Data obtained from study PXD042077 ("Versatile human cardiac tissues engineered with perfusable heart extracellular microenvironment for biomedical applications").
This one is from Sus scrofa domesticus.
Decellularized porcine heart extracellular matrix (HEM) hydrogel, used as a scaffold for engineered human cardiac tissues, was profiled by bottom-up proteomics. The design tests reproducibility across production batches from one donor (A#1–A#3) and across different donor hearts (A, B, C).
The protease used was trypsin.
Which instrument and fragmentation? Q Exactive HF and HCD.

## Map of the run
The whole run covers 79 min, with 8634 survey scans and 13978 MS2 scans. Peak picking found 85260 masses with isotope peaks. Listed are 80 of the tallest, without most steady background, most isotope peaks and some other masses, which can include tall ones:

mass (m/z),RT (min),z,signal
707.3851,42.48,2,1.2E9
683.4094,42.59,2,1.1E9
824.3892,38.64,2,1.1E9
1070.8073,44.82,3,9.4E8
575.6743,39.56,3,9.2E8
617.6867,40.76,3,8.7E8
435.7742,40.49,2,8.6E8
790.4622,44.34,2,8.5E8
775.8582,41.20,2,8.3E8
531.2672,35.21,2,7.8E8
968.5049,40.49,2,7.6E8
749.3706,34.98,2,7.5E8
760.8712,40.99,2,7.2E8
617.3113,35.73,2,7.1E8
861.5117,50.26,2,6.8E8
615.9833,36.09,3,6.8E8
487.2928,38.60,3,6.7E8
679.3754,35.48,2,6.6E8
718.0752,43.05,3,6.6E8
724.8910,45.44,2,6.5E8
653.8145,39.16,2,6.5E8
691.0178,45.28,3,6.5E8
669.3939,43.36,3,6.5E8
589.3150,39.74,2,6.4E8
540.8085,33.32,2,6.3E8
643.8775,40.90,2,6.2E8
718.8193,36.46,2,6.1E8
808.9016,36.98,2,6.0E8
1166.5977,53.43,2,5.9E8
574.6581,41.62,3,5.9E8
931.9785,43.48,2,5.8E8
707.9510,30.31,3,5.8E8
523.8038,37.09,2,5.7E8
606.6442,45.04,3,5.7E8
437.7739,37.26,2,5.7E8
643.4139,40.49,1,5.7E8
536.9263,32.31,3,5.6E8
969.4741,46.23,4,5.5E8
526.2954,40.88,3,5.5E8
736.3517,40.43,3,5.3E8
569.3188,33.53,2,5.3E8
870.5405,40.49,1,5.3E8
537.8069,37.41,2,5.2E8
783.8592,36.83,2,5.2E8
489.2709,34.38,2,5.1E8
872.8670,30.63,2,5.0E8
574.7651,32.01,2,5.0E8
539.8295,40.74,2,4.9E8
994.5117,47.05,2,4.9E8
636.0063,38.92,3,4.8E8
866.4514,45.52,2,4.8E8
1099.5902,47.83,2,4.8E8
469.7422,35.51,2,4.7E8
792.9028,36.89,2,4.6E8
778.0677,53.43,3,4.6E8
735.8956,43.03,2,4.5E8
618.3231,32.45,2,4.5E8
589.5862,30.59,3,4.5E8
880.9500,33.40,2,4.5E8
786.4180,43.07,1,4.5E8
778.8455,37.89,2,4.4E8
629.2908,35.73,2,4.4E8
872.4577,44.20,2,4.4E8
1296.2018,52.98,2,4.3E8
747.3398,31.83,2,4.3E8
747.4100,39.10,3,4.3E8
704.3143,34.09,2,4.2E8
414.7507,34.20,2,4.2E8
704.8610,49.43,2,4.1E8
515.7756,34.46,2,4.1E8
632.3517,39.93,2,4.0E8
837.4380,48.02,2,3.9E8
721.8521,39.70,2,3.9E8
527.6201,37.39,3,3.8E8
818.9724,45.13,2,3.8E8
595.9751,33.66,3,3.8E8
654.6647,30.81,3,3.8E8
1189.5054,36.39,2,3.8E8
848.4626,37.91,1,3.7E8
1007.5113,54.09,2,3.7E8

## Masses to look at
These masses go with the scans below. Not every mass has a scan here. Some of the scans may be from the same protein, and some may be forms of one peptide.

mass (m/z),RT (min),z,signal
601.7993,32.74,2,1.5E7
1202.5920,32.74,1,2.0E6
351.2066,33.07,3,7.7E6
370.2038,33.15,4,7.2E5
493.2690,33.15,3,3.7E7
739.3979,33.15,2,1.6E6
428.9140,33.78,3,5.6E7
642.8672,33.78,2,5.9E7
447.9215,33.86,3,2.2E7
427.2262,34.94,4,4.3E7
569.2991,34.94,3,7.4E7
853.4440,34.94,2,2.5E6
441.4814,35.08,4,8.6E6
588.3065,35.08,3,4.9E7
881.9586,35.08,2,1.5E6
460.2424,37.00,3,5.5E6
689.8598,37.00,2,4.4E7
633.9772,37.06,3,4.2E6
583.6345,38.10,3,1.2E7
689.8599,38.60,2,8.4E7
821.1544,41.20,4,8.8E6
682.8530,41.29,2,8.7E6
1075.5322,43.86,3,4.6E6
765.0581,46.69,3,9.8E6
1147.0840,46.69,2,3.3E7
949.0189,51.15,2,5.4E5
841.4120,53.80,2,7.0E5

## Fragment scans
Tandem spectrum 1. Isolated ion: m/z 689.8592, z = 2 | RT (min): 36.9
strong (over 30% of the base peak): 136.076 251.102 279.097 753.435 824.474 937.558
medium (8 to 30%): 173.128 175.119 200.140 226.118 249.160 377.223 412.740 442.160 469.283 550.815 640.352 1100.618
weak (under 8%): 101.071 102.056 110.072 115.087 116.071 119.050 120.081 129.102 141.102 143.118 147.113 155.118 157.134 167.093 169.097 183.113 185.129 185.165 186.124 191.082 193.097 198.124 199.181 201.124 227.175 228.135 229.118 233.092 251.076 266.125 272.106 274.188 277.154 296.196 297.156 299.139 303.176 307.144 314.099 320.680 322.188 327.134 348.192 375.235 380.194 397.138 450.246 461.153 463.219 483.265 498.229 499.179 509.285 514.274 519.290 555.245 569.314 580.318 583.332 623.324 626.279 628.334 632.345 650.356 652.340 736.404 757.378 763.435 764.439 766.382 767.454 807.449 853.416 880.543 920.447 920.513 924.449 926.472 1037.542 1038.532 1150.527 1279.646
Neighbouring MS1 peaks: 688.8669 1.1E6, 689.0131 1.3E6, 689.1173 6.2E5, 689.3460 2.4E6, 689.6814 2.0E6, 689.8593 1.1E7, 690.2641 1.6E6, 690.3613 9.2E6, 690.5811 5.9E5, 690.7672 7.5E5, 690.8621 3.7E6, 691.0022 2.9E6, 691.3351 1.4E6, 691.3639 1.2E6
Peak assignments: 175.119 y1, 274.188 y2, 375.235 y3, 569.314 y4, 640.352 y5, 320.680 y5++, 753.435 y6, 377.223 y6++, 824.474 y7, 412.740 y7++, 937.558 y8, 469.283 y8++, 1100.618 y9, 550.815 y9++, 632.345 y10++, 279.097 b2, 442.160 b3, 555.245 b4, 626.279 b5, 623.324 y5-NH3, 736.404 y6-NH3, 807.449 y7-NH3, 251.102 a2, 157.134 internal LA-CO, 173.128 internal TV-CO, 183.113 internal TV-H2O, 185.129 internal LA, 201.124 internal TV, 249.160 internal YL-CO, 266.125 internal AH(cam), 277.154 internal YL, 299.139 internal YY-CO, 327.134 internal YY, 348.192 internal YLA, 450.246 internal ALAH(cam), 110.072 Imm-H, 136.076 Imm-Y
Likeliest peptide: DYYLALAH(cam)TVR
Confidence: 90%
From: Alpha-1,4 glucan phosphorylase (A0A4X1V5I1)

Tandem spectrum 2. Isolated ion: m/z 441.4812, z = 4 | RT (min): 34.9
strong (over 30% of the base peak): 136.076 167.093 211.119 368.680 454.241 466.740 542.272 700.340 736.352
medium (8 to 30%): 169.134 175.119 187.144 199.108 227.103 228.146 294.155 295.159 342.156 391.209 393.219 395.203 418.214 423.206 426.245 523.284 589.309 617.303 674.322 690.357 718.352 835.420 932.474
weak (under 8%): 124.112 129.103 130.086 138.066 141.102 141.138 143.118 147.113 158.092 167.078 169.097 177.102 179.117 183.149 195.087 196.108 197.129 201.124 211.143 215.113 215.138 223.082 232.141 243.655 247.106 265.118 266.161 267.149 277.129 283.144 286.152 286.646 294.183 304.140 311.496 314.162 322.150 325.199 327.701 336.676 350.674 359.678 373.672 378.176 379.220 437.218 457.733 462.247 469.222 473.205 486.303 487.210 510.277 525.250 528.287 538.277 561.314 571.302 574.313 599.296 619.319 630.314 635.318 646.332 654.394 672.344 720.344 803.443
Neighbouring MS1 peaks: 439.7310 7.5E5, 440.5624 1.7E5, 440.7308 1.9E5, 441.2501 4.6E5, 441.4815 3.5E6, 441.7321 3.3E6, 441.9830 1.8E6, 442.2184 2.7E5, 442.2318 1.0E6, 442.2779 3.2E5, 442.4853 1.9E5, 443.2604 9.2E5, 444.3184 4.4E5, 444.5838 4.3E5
Peak assignments: 175.119 y1, 232.141 y2, 395.203 y3, 542.272 y4, 736.352 y5, 368.680 y5++, 835.420 y6, 418.214 y6++, 932.474 y7, 466.740 y7++, 311.496 y7+++, 523.284 y8++, 228.146 b2, 325.199 b3, 454.241 b4, 617.303 b5, 718.352 b6, 359.678 b6++, 158.092 y1-NH3, 215.113 y2-NH3, 378.176 y3-NH3, 525.250 y4-NH3, 646.332 y10-H2O++, 211.119 b2-NH3, 599.296 b5-H2O, 700.340 b6-H2O, 350.674 b6-H2O++, 426.245 a4, 589.309 a5, 690.357 a6, 169.134 internal PV-CO, 183.149 internal LP-CO, 187.144 internal TL-CO, 197.129 internal PV, 199.108 internal PE-CO, 211.143 internal LP, 215.138 internal TL, 227.103 internal PE, 247.106 internal YT-H2O, 265.118 internal YT, 266.161 internal VH(cam)-CO, 294.155 internal VH(cam), 314.162 internal H(cam)F-CO, 342.156 internal H(cam)F, 391.209 internal PVH(cam), 538.277 internal PVH(cam)F, 136.076 Imm-Y
Likeliest peptide: ARPEYTLPVH(cam)FYGR
Confidence: 90%
From: Alpha-1,4 glucan phosphorylase (A0A4X1V5I1)

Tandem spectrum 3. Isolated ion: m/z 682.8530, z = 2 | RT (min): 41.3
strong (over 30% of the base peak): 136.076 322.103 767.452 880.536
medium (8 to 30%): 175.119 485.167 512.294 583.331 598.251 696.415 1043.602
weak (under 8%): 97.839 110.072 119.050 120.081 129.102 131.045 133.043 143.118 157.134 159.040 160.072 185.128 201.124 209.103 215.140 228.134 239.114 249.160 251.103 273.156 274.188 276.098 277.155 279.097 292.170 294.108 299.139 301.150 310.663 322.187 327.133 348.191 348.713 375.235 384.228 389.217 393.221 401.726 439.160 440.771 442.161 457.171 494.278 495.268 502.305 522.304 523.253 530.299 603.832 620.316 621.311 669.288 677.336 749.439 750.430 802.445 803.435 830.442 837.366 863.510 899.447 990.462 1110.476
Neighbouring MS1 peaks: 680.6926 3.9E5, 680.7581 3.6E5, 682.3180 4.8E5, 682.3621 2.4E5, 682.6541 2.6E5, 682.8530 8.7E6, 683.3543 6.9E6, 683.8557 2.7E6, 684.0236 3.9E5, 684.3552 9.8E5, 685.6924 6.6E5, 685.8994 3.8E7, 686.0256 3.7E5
Relative to scan 1, this peptide measures about 14.01 Da lighter. Shared peaks include scan 1's y1, y2 and y3.
Peak assignments: 175.119 y1, 274.188 y2, 375.235 y3, 512.294 y4, 583.331 y5, 292.170 y5++, 696.415 y6, 348.713 y6++, 767.452 y7, 384.228 y7++, 880.536 y8, 440.771 y8++, 1043.602 y9, 522.304 y9++, 603.832 y10++, 159.040 b1, 322.103 b2, 485.167 b3, 598.251 b4, 669.288 b5, 990.462 b8, 494.278 y4-H2O, 495.268 y4-NH3, 749.439 y7-H2O, 750.430 y7-NH3, 863.510 y8-NH3, 131.045 a1, 294.108 a2, 457.171 a3, 157.134 internal LA-CO, 185.128 internal LA, 201.124 internal TV, 209.103 internal AH, 239.114 internal HT, 249.160 internal YL-CO, 277.155 internal YL, 299.139 internal YY-CO, 322.187 internal LAH, 327.133 internal YY, 348.191 internal YLA, 110.072 Imm-H, 136.076 Imm-Y
Likeliest peptide: (carb)-DYYLALAHTVR
Confidence: 90%
From: Alpha-1,4 glucan phosphorylase (A0A4X1V5I1)

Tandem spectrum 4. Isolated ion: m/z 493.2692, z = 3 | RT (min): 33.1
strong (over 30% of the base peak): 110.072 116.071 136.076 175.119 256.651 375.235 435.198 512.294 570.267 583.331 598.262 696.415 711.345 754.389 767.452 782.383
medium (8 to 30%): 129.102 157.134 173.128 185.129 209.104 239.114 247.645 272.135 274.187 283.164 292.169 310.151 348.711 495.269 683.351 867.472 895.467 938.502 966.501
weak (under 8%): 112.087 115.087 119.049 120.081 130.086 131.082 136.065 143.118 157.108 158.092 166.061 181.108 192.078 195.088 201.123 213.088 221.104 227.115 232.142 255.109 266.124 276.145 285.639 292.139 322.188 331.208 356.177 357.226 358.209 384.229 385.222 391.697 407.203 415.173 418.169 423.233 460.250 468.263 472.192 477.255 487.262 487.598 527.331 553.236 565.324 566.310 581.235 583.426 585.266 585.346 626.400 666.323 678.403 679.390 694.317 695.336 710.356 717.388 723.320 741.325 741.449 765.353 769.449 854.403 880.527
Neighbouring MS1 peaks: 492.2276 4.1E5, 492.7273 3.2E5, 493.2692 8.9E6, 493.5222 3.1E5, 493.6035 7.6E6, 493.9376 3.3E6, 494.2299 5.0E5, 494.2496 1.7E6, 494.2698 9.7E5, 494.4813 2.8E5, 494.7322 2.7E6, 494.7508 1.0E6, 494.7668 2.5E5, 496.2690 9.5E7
Against scan 1, the neutral mass is about 99.08 Da heavier. The peaks in common include scan 1's y1, y2 and y3.
Peak assignments: 175.119 y1, 274.187 y2, 375.235 y3, 512.294 y4, 256.651 y4++, 583.331 y5, 292.169 y5++, 696.415 y6, 348.711 y6++, 767.452 y7, 384.229 y7++, 272.135 b2, 435.198 b3, 598.262 b4, 711.345 b5, 356.177 b5++, 782.383 b6, 391.697 b6++, 895.467 b7, 966.501 b8, 157.108 y1-H2O, 158.092 y1-NH3, 357.226 y3-H2O, 358.209 y3-NH3, 495.269 y4-NH3, 247.645 y4-H2O++, 565.324 y5-H2O, 566.310 y5-NH3, 283.164 y5-H2O++, 678.403 y6-H2O, 679.390 y6-NH3, 255.109 b2-NH3, 418.169 b3-NH3, 581.235 b4-NH3, 694.317 b5-NH3, 765.353 b6-NH3, 407.203 a3, 570.267 a4, 683.351 a5, 754.389 a6, 867.472 a7, 938.502 a8, 487.262 precursor-H2O+++, 487.598 precursor-NH3+++, 157.134 internal LA-CO, 173.128 internal TV-CO, 181.108 internal AH-CO, 185.129 internal LA, 201.123 internal TV, 209.104 internal AH, 221.104 internal HT-H2O, 239.114 internal HT, 292.139 internal AHT-H2O, 310.151 internal AHT, 322.188 internal LAH, 423.233 internal LAHT, 110.072 Imm-H, 112.087 Imm-R-NH3, 136.076 Imm-Y
Likeliest peptide: RDYYLALAHTVR
Confidence: 99%
From: Alpha-1,4 glucan phosphorylase (A0A4X1V5I1)

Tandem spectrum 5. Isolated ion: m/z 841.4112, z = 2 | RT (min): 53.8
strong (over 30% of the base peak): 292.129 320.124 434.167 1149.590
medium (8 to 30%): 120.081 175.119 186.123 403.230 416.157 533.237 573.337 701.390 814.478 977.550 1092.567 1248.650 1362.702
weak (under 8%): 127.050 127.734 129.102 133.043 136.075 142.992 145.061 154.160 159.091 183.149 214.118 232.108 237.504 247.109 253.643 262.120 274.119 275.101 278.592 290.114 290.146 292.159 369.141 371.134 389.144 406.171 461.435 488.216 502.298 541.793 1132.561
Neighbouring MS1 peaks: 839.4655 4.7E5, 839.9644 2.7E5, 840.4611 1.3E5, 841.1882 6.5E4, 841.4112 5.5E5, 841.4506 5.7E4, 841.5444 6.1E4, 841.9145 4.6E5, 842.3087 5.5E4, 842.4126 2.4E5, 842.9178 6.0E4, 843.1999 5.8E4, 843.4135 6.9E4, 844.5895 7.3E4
Peak assignments: 175.119 y1, 290.146 y2, 403.230 y3, 502.298 y4, 573.337 y5, 701.390 y6, 814.478 y7, 977.550 y8, 1092.567 y9, 1149.590 y10, 1248.650 y11, 1362.702 y12, 320.124 b2, 434.167 b3, 533.237 b4, 1132.561 y10-NH3, 416.157 b3-H2O, 145.061 a1, 292.129 a2, 406.171 a3, 186.123 internal NV-CO, 214.118 internal NV, 262.120 internal FN, 120.081 Imm-F, 136.075 Imm-Y
Likeliest peptide: (cam)-DFNVGDYIQAVLDR
Confidence: 70%
From: a variant or close relative of Alpha-1,4 glucan phosphorylase (A0A4X1V5I1), if the peptide is right

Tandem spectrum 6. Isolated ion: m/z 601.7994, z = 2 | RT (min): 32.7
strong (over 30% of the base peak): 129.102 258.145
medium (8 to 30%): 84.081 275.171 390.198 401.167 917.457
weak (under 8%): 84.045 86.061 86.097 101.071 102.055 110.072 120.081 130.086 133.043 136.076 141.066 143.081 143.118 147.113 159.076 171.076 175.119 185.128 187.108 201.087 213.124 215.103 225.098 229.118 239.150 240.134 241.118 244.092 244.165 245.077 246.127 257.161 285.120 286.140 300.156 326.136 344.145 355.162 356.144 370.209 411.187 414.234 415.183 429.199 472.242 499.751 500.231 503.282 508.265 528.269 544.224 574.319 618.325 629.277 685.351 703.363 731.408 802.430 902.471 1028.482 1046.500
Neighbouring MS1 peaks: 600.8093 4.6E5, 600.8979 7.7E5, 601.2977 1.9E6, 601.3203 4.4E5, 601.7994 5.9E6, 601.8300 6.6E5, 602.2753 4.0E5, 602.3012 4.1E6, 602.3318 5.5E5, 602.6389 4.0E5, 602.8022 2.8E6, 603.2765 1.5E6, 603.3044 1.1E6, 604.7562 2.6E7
Peak assignments: 147.113 y1, 275.171 y2, 390.198 y3, 503.282 y4, 574.319 y5, 703.363 y6, 802.430 y7, 917.457 y8, 1046.500 y9, 286.140 b2, 401.167 b3, 500.231 b4, 629.277 b5, 130.086 y1-NH3, 257.161 y2-H2O, 685.351 y6-H2O, 1028.482 y9-H2O, 129.102 a1, 258.145 a2, 472.242 a4, 185.128 internal AL, 187.108 internal DV-CO, 201.087 internal EA, 215.103 internal DV, 229.118 internal VE, 244.092 internal DQ, 245.077 internal ED, 300.156 internal VEA, 326.136 internal EDV-H2O, 344.145 internal EDV, 415.183 internal DVEA, 429.199 internal EALD, 84.045 Imm-E-H2O, 84.081 Imm-K-NH3, 86.097 Imm-L/I, 101.071 Imm-Q, 102.055 Imm-E
Likeliest peptide: (cam)-VEDVEALDQK
Confidence: 90%
From: a variant or close relative of Alpha-1,4 glucan phosphorylase (A0A4X1V5I1)

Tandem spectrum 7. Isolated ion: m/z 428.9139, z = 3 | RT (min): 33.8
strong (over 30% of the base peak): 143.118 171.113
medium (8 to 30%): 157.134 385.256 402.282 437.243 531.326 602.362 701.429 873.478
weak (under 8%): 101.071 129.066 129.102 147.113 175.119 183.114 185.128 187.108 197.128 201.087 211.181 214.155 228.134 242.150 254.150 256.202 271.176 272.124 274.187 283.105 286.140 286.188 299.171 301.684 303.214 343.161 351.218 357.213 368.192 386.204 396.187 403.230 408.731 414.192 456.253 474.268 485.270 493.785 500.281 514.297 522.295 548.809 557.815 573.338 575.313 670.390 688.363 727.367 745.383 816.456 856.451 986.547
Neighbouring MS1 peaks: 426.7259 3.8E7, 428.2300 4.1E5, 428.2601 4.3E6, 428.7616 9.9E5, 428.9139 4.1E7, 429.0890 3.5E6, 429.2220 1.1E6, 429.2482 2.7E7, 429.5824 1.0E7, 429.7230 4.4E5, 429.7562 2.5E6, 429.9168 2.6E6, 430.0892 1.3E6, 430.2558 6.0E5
Peak assignments: 147.113 y1, 303.214 y2, 402.282 y3, 531.326 y4, 602.362 y5, 301.684 y5++, 701.429 y6, 351.218 y6++, 816.456 y7, 408.731 y7++, 873.478 y8, 437.243 y8++, 493.785 y9++, 522.295 y10++, 557.815 y11++, 171.113 b2, 242.150 b3, 299.171 b4, 129.102 y1-H2O, 286.188 y2-NH3, 385.256 y3-NH3, 514.297 y4-NH3, 856.451 y8-NH3, 485.270 y9-NH3++, 548.809 y11-H2O++, 143.118 a2, 214.155 a3, 271.176 a4, 101.071 internal AG-CO, 129.066 internal AG, 157.134 internal LA-CO, 185.128 internal LA, 201.087 internal AE, 228.134 internal GLG, 272.124 internal GDV, 286.140 internal LGD, 343.161 internal GLGD, 456.253 internal AEVR
Likeliest peptide: GLAGLGDVAEVRK
Confidence: 99%
From: Alpha-1,4 glucan phosphorylase (A0A4X1V5I1)

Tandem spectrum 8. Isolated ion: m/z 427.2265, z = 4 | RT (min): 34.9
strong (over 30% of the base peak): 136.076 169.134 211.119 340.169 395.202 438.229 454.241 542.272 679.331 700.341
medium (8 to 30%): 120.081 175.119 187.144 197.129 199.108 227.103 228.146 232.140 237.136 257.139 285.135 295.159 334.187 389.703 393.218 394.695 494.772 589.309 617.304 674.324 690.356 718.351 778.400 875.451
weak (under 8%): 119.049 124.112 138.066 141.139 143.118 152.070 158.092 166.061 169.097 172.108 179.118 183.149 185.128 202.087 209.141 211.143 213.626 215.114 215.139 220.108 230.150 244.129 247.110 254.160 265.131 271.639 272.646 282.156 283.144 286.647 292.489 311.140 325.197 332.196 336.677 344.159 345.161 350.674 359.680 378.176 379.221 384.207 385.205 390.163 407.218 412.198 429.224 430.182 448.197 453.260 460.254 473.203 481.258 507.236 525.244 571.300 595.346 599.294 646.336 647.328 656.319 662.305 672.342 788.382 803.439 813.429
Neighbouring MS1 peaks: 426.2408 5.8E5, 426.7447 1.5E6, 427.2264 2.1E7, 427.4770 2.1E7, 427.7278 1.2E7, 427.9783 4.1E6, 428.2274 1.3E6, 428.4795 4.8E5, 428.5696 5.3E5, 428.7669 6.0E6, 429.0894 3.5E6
Compared with scan 2, the neutral mass is about 57.02 Da lighter. Recurring here: that scan's b4, b5, b6, b6++, y1, y2, y3 and y4. Moved by the same mass, divided by the ion's charge: that scan's y5 to 679.331, y5++ to 340.169, y6 to 778.400, y6++ to 389.703, y7 to 875.451.
Peak assignments: 175.119 y1, 232.140 y2, 395.202 y3, 542.272 y4, 271.639 y4++, 679.331 y5, 340.169 y5++, 778.400 y6, 389.703 y6++, 875.451 y7, 438.229 y7++, 292.489 y7+++, 494.772 y8++, 228.146 b2, 325.197 b3, 454.241 b4, 617.304 b5, 718.351 b6, 359.680 b6++, 158.092 y1-NH3, 215.114 y2-NH3, 378.176 y3-NH3, 525.244 y4-NH3, 662.305 y5-NH3, 211.119 b2-NH3, 599.294 b5-H2O, 700.341 b6-H2O, 350.674 b6-H2O++, 813.429 b7-H2O, 407.218 b7-H2O++, 589.309 a5, 690.356 a6, 169.134 internal PV-CO, 183.149 internal LP-CO, 187.144 internal TL-CO, 197.129 internal PV, 199.108 internal PE-CO, 209.141 internal VH-CO, 211.143 internal LP, 215.139 internal TL, 227.103 internal PE, 237.136 internal VH, 254.160 internal RP, 257.139 internal HF-CO, 283.144 internal FY-CO, 285.135 internal HF, 311.140 internal FY, 334.187 internal PVH, 390.163 internal PEY, 448.197 internal HFY, 481.258 internal PVHF, 120.081 Imm-F, 136.076 Imm-Y
Likeliest peptide: ARPEYTLPVHFYGR
Confidence: 99%
From: Alpha-1,4 glucan phosphorylase (A0A4X1V5I1)

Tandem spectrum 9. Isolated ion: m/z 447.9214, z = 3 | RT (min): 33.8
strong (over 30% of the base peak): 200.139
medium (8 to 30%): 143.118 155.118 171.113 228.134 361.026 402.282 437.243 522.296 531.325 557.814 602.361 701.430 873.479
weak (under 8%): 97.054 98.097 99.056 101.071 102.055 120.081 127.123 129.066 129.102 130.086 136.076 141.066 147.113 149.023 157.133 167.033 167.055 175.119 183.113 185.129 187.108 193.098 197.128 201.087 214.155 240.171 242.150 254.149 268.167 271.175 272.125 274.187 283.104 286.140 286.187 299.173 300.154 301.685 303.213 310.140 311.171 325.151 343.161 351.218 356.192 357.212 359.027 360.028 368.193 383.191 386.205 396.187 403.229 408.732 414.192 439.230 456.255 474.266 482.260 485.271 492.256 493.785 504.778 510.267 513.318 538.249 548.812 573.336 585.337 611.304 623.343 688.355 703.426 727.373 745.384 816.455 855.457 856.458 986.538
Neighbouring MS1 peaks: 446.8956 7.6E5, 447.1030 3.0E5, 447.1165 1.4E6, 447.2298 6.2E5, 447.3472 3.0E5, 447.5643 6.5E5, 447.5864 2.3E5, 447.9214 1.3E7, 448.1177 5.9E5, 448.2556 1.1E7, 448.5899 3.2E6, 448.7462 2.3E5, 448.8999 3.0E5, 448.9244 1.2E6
Relative to scan 7, this peptide measures about 57.02 Da heavier. The peaks in common include that scan's y6++, y7, y7++, y8, y8++, y9++, y10++ and y11++. Shifted by that mass: scan 7's b2 to 228.134, b3 to 299.173, b4 to 356.192.
Peak assignments: 147.113 y1, 303.213 y2, 402.282 y3, 531.325 y4, 602.361 y5, 301.685 y5++, 701.430 y6, 351.218 y6++, 816.455 y7, 408.732 y7++, 873.479 y8, 437.243 y8++, 493.785 y9++, 522.296 y10++, 557.814 y11++, 228.134 b2, 299.173 b3, 356.192 b4, 129.102 y1-H2O, 130.086 y1-NH3, 286.187 y2-NH3, 513.318 y4-H2O, 585.337 y5-NH3, 856.458 y8-NH3, 485.271 y9-NH3++, 548.812 y11-H2O++, 200.139 a2, 271.175 a3, 101.071 internal AG-CO, 129.066 internal AG, 143.118 internal GL-CO, 157.133 internal LA-CO, 171.113 internal GL, 185.129 internal LA, 201.087 internal AE, 242.150 internal LAG, 272.125 internal GDV, 286.140 internal LGD, 300.154 internal VAE, 343.161 internal GLGD, 456.255 internal AEVR, 102.055 Imm-E
Likeliest peptide: (cam)-GLAGLGDVAEVRK
Confidence: 70%
From: Alpha-1,4 glucan phosphorylase (A0A4X1V5I1), if the peptide is right

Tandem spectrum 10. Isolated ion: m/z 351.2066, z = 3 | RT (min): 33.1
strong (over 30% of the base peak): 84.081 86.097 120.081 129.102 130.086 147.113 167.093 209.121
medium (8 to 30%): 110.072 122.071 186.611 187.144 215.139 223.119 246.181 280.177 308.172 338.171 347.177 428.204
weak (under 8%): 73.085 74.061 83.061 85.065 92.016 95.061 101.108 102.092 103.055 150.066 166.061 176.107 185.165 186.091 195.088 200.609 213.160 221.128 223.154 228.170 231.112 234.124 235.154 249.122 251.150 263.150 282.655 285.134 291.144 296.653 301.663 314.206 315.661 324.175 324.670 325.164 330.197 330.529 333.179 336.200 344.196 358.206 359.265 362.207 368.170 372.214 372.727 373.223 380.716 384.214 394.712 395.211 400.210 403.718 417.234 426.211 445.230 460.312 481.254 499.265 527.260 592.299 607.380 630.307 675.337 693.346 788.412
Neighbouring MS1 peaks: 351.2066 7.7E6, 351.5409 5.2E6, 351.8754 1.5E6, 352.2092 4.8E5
Peak assignments: 147.113 y1, 74.061 y1++, 246.181 y2, 359.265 y3, 460.312 y4, 607.380 y5, 372.727 y6++, 308.172 b2, 445.230 b3, 223.119 b3++, 592.299 b4, 296.653 b4++, 693.346 b5, 347.177 b5++, 403.718 b6++, 129.102 y1-H2O, 130.086 y1-NH3, 228.170 y2-H2O, 675.337 b5-H2O, 338.171 b5-H2O++, 788.412 b6-H2O, 394.712 b6-H2O++, 167.093 a1, 280.177 a2, 417.234 a3, 185.165 internal LV-CO, 187.144 internal TL-CO, 213.160 internal LV, 215.139 internal TL, 221.128 internal FT-CO, 223.154 internal LH-CO, 231.112 internal FT-H2O, 249.122 internal FT, 251.150 internal LH, 285.134 internal HF, 314.206 internal TLV, 344.196 internal FTL-H2O, 362.207 internal FTL, 499.265 internal LHFT, 84.081 Imm-K-NH3, 86.097 Imm-L/I, 101.108 Imm-K, 110.072 Imm-H, 120.081 Imm-F
Likeliest peptide: H(cam)LHFTLVK
Confidence: 55%
Competing matches: (cam)-HLHFTLVK - 30%
From: Alpha-1,4 glucan phosphorylase (A0A4X1V5I1)

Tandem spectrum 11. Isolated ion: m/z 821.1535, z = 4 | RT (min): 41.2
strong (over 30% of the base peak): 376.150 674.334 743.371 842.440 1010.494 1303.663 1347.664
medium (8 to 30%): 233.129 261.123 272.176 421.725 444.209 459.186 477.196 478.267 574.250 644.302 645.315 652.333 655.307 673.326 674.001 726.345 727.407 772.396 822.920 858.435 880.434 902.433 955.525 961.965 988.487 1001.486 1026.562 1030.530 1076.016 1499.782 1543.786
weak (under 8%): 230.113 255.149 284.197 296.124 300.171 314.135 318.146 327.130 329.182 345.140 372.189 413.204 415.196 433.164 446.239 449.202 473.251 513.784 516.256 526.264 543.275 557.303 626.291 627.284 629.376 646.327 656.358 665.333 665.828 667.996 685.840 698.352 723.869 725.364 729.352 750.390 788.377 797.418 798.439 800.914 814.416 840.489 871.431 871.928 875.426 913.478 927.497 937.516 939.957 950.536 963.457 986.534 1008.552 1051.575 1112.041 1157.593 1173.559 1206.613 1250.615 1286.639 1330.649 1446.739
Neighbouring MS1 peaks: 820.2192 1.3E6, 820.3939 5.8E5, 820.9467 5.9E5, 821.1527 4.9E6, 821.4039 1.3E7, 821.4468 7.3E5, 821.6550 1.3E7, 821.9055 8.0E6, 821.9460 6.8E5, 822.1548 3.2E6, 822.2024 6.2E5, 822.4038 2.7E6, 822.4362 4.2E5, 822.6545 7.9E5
Peak assignments: 875.426 y15++, 300.171 b2, 415.196 b3, 644.302 b5, 743.371 b6, 842.440 b7, 955.525 b8, 1026.562 b9, 1157.593 b10, 626.291 b5-H2O, 627.284 b5-NH3, 725.364 b6-H2O, 726.345 b6-NH3, 937.516 b8-H2O, 1008.552 b9-H2O, 272.176 a2
Likeliest peptide: WLDTQVVLAMPYDTPVPGYKNDTVNTM(cam)R
Confidence: 20%
Competing matches: WLDTQVVLAMPYDTPVPGYK(cam)NDTVNTMR - 10%
From: Alpha-1,4 glucan phosphorylase (A0A4X1V5I1), if the peptide is right

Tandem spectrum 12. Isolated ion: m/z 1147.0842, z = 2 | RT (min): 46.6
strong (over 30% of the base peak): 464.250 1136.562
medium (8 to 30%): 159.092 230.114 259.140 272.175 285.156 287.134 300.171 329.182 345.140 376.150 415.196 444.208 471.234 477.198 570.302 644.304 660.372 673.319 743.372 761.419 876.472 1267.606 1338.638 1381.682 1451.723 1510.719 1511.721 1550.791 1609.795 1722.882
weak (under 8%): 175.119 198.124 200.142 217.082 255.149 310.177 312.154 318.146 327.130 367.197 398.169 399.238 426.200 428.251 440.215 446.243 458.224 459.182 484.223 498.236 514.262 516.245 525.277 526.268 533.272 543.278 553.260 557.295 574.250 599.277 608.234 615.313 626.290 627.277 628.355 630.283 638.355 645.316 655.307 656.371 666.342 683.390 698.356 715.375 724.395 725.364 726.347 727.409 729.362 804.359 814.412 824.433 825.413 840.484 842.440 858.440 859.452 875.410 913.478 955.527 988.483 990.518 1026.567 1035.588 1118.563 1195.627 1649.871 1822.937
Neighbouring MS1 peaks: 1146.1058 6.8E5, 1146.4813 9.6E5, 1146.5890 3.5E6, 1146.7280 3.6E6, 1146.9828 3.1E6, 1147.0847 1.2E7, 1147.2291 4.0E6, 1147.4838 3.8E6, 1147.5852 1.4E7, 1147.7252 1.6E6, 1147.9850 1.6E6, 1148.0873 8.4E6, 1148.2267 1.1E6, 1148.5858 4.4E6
Peak assignments: 310.177 y2, 367.197 y3, 464.250 y4, 660.372 y6, 761.419 y7, 1136.562 y10, 1267.606 y11, 1338.638 y12, 1451.723 y13, 1550.791 y14, 1649.871 y15, 300.171 b2, 415.196 b3, 516.245 b4, 644.304 b5, 743.372 b6, 842.440 b7, 955.527 b8, 1026.567 b9, 446.243 y4-H2O, 858.440 y8-H2O, 498.236 b4-H2O, 626.290 b5-H2O, 627.277 b5-NH3, 725.364 b6-H2O, 726.347 b6-NH3, 824.433 b7-H2O, 825.413 b7-NH3, 272.175 a2, 715.375 a6, 217.082 internal DT, 230.114 internal TQ, 318.146 internal PGY, 327.130 internal DTQ-H2O, 329.182 internal TQV, 345.140 internal DTQ, 376.150 internal PYD, 428.251 internal TQVV, 444.208 internal DTQV, 458.224 internal LDTQ, 477.198 internal PYDT, 514.262 internal PVPGY, 574.250 internal PYDTP, 673.319 internal PYDTPV, 159.092 Imm-W
Likeliest peptide: WLDTQVVLAMPYDTPVPGYK
Confidence: 99%
From: Alpha-1,4 glucan phosphorylase (A0A4X1V5I1)

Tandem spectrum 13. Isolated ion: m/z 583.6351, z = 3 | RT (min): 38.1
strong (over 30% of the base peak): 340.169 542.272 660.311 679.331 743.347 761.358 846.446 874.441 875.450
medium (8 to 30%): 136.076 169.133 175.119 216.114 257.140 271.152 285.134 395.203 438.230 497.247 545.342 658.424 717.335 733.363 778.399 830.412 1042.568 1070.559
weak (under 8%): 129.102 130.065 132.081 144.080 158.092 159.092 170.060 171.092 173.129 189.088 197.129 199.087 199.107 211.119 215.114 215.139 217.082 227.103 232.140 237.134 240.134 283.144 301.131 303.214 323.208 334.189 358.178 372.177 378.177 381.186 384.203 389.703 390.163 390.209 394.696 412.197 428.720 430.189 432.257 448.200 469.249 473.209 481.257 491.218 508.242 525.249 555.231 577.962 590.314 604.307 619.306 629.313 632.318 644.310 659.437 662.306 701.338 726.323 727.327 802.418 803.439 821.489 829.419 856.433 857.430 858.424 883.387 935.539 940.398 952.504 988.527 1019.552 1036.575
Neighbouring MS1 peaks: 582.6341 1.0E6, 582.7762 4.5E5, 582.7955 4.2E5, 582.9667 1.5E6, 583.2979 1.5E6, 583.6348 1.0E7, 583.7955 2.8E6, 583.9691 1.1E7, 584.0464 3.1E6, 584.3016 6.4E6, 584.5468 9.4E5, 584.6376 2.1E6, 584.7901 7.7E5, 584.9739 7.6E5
Compared with scan 2, the neutral mass is about 14.01 Da lighter. Shared peaks include scan 2's y1, y2, y3 and y4.
Peak assignments: 175.119 y1, 232.140 y2, 395.203 y3, 542.272 y4, 679.331 y5, 340.169 y5++, 778.399 y6, 389.703 y6++, 875.450 y7, 438.230 y7++, 988.527 y8, 271.152 b2, 497.247 b4, 660.311 b5, 761.358 b6, 381.186 b6++, 874.441 b7, 1070.559 b9, 158.092 y1-NH3, 215.114 y2-NH3, 378.177 y3-NH3, 525.249 y4-NH3, 662.306 y5-NH3, 858.424 y7-NH3, 743.347 b6-H2O, 372.177 b6-H2O++, 856.433 b7-H2O, 428.720 b7-H2O++, 469.249 a4, 632.318 a5, 733.363 a6, 846.446 a7, 1042.568 a9, 577.962 precursor-NH3+++, 169.133 internal PV-CO, 197.129 internal PV, 199.107 internal PE-CO, 215.139 internal TL, 227.103 internal PE, 237.134 internal VH, 257.140 internal HF-CO, 285.134 internal HF, 334.189 internal PVH, 384.203 internal VHF, 390.163 internal PEY, 448.200 internal HFY, 481.257 internal PVHF, 701.338 internal PVHFYG, 136.076 Imm-Y
Likeliest peptide: (carb)-ARPEYTLPVHFYGR
Confidence: 85%
From: Alpha-1,4 glucan phosphorylase (A0A4X1V5I1)

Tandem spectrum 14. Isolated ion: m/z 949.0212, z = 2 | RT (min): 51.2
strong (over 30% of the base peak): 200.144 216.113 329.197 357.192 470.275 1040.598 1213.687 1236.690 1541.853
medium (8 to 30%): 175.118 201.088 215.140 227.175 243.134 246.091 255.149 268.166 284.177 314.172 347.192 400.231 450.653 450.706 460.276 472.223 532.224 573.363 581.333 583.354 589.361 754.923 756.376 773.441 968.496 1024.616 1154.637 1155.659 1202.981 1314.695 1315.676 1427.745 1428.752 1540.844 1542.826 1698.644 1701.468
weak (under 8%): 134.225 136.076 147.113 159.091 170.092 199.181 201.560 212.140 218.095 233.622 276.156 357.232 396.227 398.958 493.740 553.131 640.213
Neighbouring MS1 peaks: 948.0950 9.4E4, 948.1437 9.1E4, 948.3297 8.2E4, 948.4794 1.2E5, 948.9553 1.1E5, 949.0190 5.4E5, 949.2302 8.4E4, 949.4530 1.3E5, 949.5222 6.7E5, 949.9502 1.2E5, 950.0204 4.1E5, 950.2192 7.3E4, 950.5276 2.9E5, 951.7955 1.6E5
Peak assignments: 147.113 y1, 276.156 y2, 347.192 y3, 460.276 y4, 573.363 y5, 773.441 y7, 1040.598 y10, 1154.637 y11, 1427.745 y13, 1540.844 y14, 357.192 b2, 470.275 b3, 583.354 b4, 216.113 a1, 329.197 a2, 199.181 internal LL-CO, 201.088 internal AE, 215.140 internal EL-CO, 227.175 internal LL, 243.134 internal EL, 268.166 internal PGL, 314.172 internal LAE, 581.333 internal PGLAEL, 159.091 Imm-W, 1428.752 y13 13C, 1541.853 y14 13C
Likeliest peptide: (cam)-WLLLC(cam)NPGLAELIAEK
Confidence: 75%
From: a variant or close relative of Alpha-1,4 glucan phosphorylase (A0A4X1V5I1), if the peptide is right

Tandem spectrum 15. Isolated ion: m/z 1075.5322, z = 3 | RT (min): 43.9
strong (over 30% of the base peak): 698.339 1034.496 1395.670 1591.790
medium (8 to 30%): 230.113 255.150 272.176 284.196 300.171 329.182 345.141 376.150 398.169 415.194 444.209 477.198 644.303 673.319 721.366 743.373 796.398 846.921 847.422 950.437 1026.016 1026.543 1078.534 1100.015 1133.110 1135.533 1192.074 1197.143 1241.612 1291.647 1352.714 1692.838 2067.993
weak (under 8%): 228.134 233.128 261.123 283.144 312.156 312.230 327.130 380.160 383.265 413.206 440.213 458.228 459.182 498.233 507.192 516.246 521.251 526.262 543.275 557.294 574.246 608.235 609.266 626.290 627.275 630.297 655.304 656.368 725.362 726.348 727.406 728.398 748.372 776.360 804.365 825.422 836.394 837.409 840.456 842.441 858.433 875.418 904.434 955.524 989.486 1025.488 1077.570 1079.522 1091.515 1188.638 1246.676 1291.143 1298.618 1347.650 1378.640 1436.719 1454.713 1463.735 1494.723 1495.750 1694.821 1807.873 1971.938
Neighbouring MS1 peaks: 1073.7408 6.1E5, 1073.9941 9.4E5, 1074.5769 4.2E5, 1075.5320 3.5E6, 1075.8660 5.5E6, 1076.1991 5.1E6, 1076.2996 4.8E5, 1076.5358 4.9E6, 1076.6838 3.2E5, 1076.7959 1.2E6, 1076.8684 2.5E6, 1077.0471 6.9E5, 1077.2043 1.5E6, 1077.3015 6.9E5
Relative to scan 12, this peptide measures about 931.42 Da heavier. Shared peaks include that scan's b2, b3, b4, b5, b6, b7 and b8. Moved by the same mass: scan 12's y3 to 1298.618 (y11 here), y4 to 1395.670 (y12 here), y6 to 1591.790 (y14 here), y7 to 1692.838 (y15 here), y10 to 2067.993 (y18 here).
Peak assignments: 521.251 y4, 721.366 y6, 836.394 y7, 950.437 y8, 1078.534 y9, 1298.618 y11, 1395.670 y12, 698.339 y12++, 1591.790 y14, 796.398 y14++, 1692.838 y15, 846.921 y15++, 1807.873 y16, 904.434 y16++, 2067.993 y18, 1034.496 y18++, 1100.015 y19++, 1135.533 y20++, 1192.074 y21++, 1291.143 y23++, 300.171 b2, 415.194 b3, 516.246 b4, 644.303 b5, 743.373 b6, 842.441 b7, 955.524 b8, 1378.640 y12-NH3, 1025.488 y18-H2O++, 498.233 b4-H2O, 626.290 b5-H2O, 627.275 b5-NH3, 725.362 b6-H2O, 726.348 b6-NH3, 825.422 b7-NH3, 272.176 a2, 228.134 internal QV, 230.113 internal TQ, 233.128 internal PY-CO, 261.123 internal PY, 284.196 internal VLA, 312.230 internal VVL, 327.130 internal DTQ-H2O, 329.182 internal TQV, 345.141 internal DTQ, 376.150 internal PYD, 383.265 internal VVLA, 413.206 internal DTPV, 444.209 internal DTQV, 458.228 internal LDTQ, 477.198 internal PYDT, 507.192 internal MPYD, 673.319 internal PYDTPV, 847.422 y15++ 13C, 1291.647 y23++ 13C
Likeliest peptide: WLDTQVVLAMPYDTPVPGYKNDTVNTMR
Confidence: 99%
From: Alpha-1,4 glucan phosphorylase (A0A4X1V5I1)

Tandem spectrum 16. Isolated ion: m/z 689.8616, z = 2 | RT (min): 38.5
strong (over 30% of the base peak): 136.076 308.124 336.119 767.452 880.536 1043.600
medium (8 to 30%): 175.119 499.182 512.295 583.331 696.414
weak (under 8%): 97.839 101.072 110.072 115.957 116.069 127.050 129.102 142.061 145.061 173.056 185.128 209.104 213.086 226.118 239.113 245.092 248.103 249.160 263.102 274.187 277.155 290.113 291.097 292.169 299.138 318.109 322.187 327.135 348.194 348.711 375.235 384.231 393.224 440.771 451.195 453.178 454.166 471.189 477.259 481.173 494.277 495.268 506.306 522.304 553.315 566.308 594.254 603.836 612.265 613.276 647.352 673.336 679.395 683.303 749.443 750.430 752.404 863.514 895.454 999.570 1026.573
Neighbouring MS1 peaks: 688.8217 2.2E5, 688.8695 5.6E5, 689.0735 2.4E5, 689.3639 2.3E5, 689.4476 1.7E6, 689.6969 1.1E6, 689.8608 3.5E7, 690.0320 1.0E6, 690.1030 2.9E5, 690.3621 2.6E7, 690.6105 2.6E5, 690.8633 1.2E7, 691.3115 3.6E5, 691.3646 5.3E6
The same precursor as scan 1, but 2 min later. A modification may sit on another residue here, which would move the fragments between the two sites. The peaks in common include that scan's y1, y2 and y3.
Peak assignments: 175.119 y1, 274.187 y2, 375.235 y3, 512.295 y4, 583.331 y5, 292.169 y5++, 696.414 y6, 348.711 y6++, 767.452 y7, 384.231 y7++, 880.536 y8, 440.771 y8++, 1043.600 y9, 522.304 y9++, 603.836 y10++, 173.056 b1, 336.119 b2, 499.182 b3, 612.265 b4, 683.303 b5, 495.268 y4-NH3, 566.308 y5-NH3, 679.395 y6-NH3, 749.443 y7-H2O, 750.430 y7-NH3, 863.514 y8-NH3, 1026.573 y9-NH3, 318.109 b2-H2O, 481.173 b3-H2O, 594.254 b4-H2O, 145.061 a1, 308.124 a2, 471.189 a3, 185.128 internal LA, 209.104 internal AH, 239.113 internal HT, 249.160 internal YL-CO, 277.155 internal YL, 299.138 internal YY-CO, 322.187 internal LAH, 327.135 internal YY, 348.194 internal YLA, 393.224 internal ALAH, 110.072 Imm-H, 136.076 Imm-Y
Likeliest peptide: (cam)-DYYLALAHTVR
Confidence: 80%
Competing matches: D(cam)YYLALAHTVR - 5%
From: Alpha-1,4 glucan phosphorylase (A0A4X1V5I1)

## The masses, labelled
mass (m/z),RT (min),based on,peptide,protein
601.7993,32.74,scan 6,(cam)-VEDVEALDQK,"a variant or close relative of Alpha-1,4 glucan phosphorylase (A0A4X1V5I1)"
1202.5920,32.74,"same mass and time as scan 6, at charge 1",(cam)-VEDVEALDQK,"a variant or close relative of Alpha-1,4 glucan phosphorylase (A0A4X1V5I1)"
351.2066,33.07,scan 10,H(cam)LHFTLVK (site uncertain),"Alpha-1,4 glucan phosphorylase (A0A4X1V5I1)"
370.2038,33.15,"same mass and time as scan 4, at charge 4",RDYYLALAHTVR,"Alpha-1,4 glucan phosphorylase (A0A4X1V5I1)"
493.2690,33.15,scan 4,RDYYLALAHTVR,"Alpha-1,4 glucan phosphorylase (A0A4X1V5I1)"
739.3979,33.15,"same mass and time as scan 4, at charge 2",RDYYLALAHTVR,"Alpha-1,4 glucan phosphorylase (A0A4X1V5I1)"
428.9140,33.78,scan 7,GLAGLGDVAEVRK,"Alpha-1,4 glucan phosphorylase (A0A4X1V5I1)"
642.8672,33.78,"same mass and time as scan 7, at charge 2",GLAGLGDVAEVRK,"Alpha-1,4 glucan phosphorylase (A0A4X1V5I1)"
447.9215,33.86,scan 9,(cam)-GLAGLGDVAEVRK (uncertain),"Alpha-1,4 glucan phosphorylase (A0A4X1V5I1), if the peptide is right"
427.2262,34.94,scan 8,ARPEYTLPVHFYGR,"Alpha-1,4 glucan phosphorylase (A0A4X1V5I1)"
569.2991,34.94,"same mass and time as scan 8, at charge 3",ARPEYTLPVHFYGR,"Alpha-1,4 glucan phosphorylase (A0A4X1V5I1)"
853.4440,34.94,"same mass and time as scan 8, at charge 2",ARPEYTLPVHFYGR,"Alpha-1,4 glucan phosphorylase (A0A4X1V5I1)"
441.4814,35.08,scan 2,ARPEYTLPVH(cam)FYGR,"Alpha-1,4 glucan phosphorylase (A0A4X1V5I1)"
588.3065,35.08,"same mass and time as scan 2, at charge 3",ARPEYTLPVH(cam)FYGR,"Alpha-1,4 glucan phosphorylase (A0A4X1V5I1)"
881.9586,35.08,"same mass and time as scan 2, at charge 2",ARPEYTLPVH(cam)FYGR,"Alpha-1,4 glucan phosphorylase (A0A4X1V5I1)"
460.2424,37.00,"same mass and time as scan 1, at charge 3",DYYLALAH(cam)TVR,"Alpha-1,4 glucan phosphorylase (A0A4X1V5I1)"
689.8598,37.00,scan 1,DYYLALAH(cam)TVR,"Alpha-1,4 glucan phosphorylase (A0A4X1V5I1)"
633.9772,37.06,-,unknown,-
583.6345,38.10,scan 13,(carb)-ARPEYTLPVHFYGR,"Alpha-1,4 glucan phosphorylase (A0A4X1V5I1)"
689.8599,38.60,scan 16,(cam)-DYYLALAHTVR (site uncertain),"Alpha-1,4 glucan phosphorylase (A0A4X1V5I1)"
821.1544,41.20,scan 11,WLDTQVVLAMPYDTPVPGYKNDTVNTM(cam)R (only a guess),"Alpha-1,4 glucan phosphorylase (A0A4X1V5I1), if the peptide is right"
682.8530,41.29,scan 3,(carb)-DYYLALAHTVR,"Alpha-1,4 glucan phosphorylase (A0A4X1V5I1)"
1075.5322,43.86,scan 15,WLDTQVVLAMPYDTPVPGYKNDTVNTMR,"Alpha-1,4 glucan phosphorylase (A0A4X1V5I1)"
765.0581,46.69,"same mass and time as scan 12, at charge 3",WLDTQVVLAMPYDTPVPGYK,"Alpha-1,4 glucan phosphorylase (A0A4X1V5I1)"
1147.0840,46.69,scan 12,WLDTQVVLAMPYDTPVPGYK,"Alpha-1,4 glucan phosphorylase (A0A4X1V5I1)"
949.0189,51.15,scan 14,(cam)-WLLLC(cam)NPGLAELIAEK (uncertain),"a variant or close relative of Alpha-1,4 glucan phosphorylase (A0A4X1V5I1), if the peptide is right"
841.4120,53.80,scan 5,(cam)-DFNVGDYIQAVLDR (uncertain),"a variant or close relative of Alpha-1,4 glucan phosphorylase (A0A4X1V5I1), if the peptide is right"

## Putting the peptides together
- Scans 1, 2, 3, 4, 6, 7, 8, 10, 12, 13, 15 and 16: 8 peptides of Alpha-1,4 glucan phosphorylase (A0A4X1V5I1) or of its close relatives. Scans 5, 9, 11 and 14 may belong here too.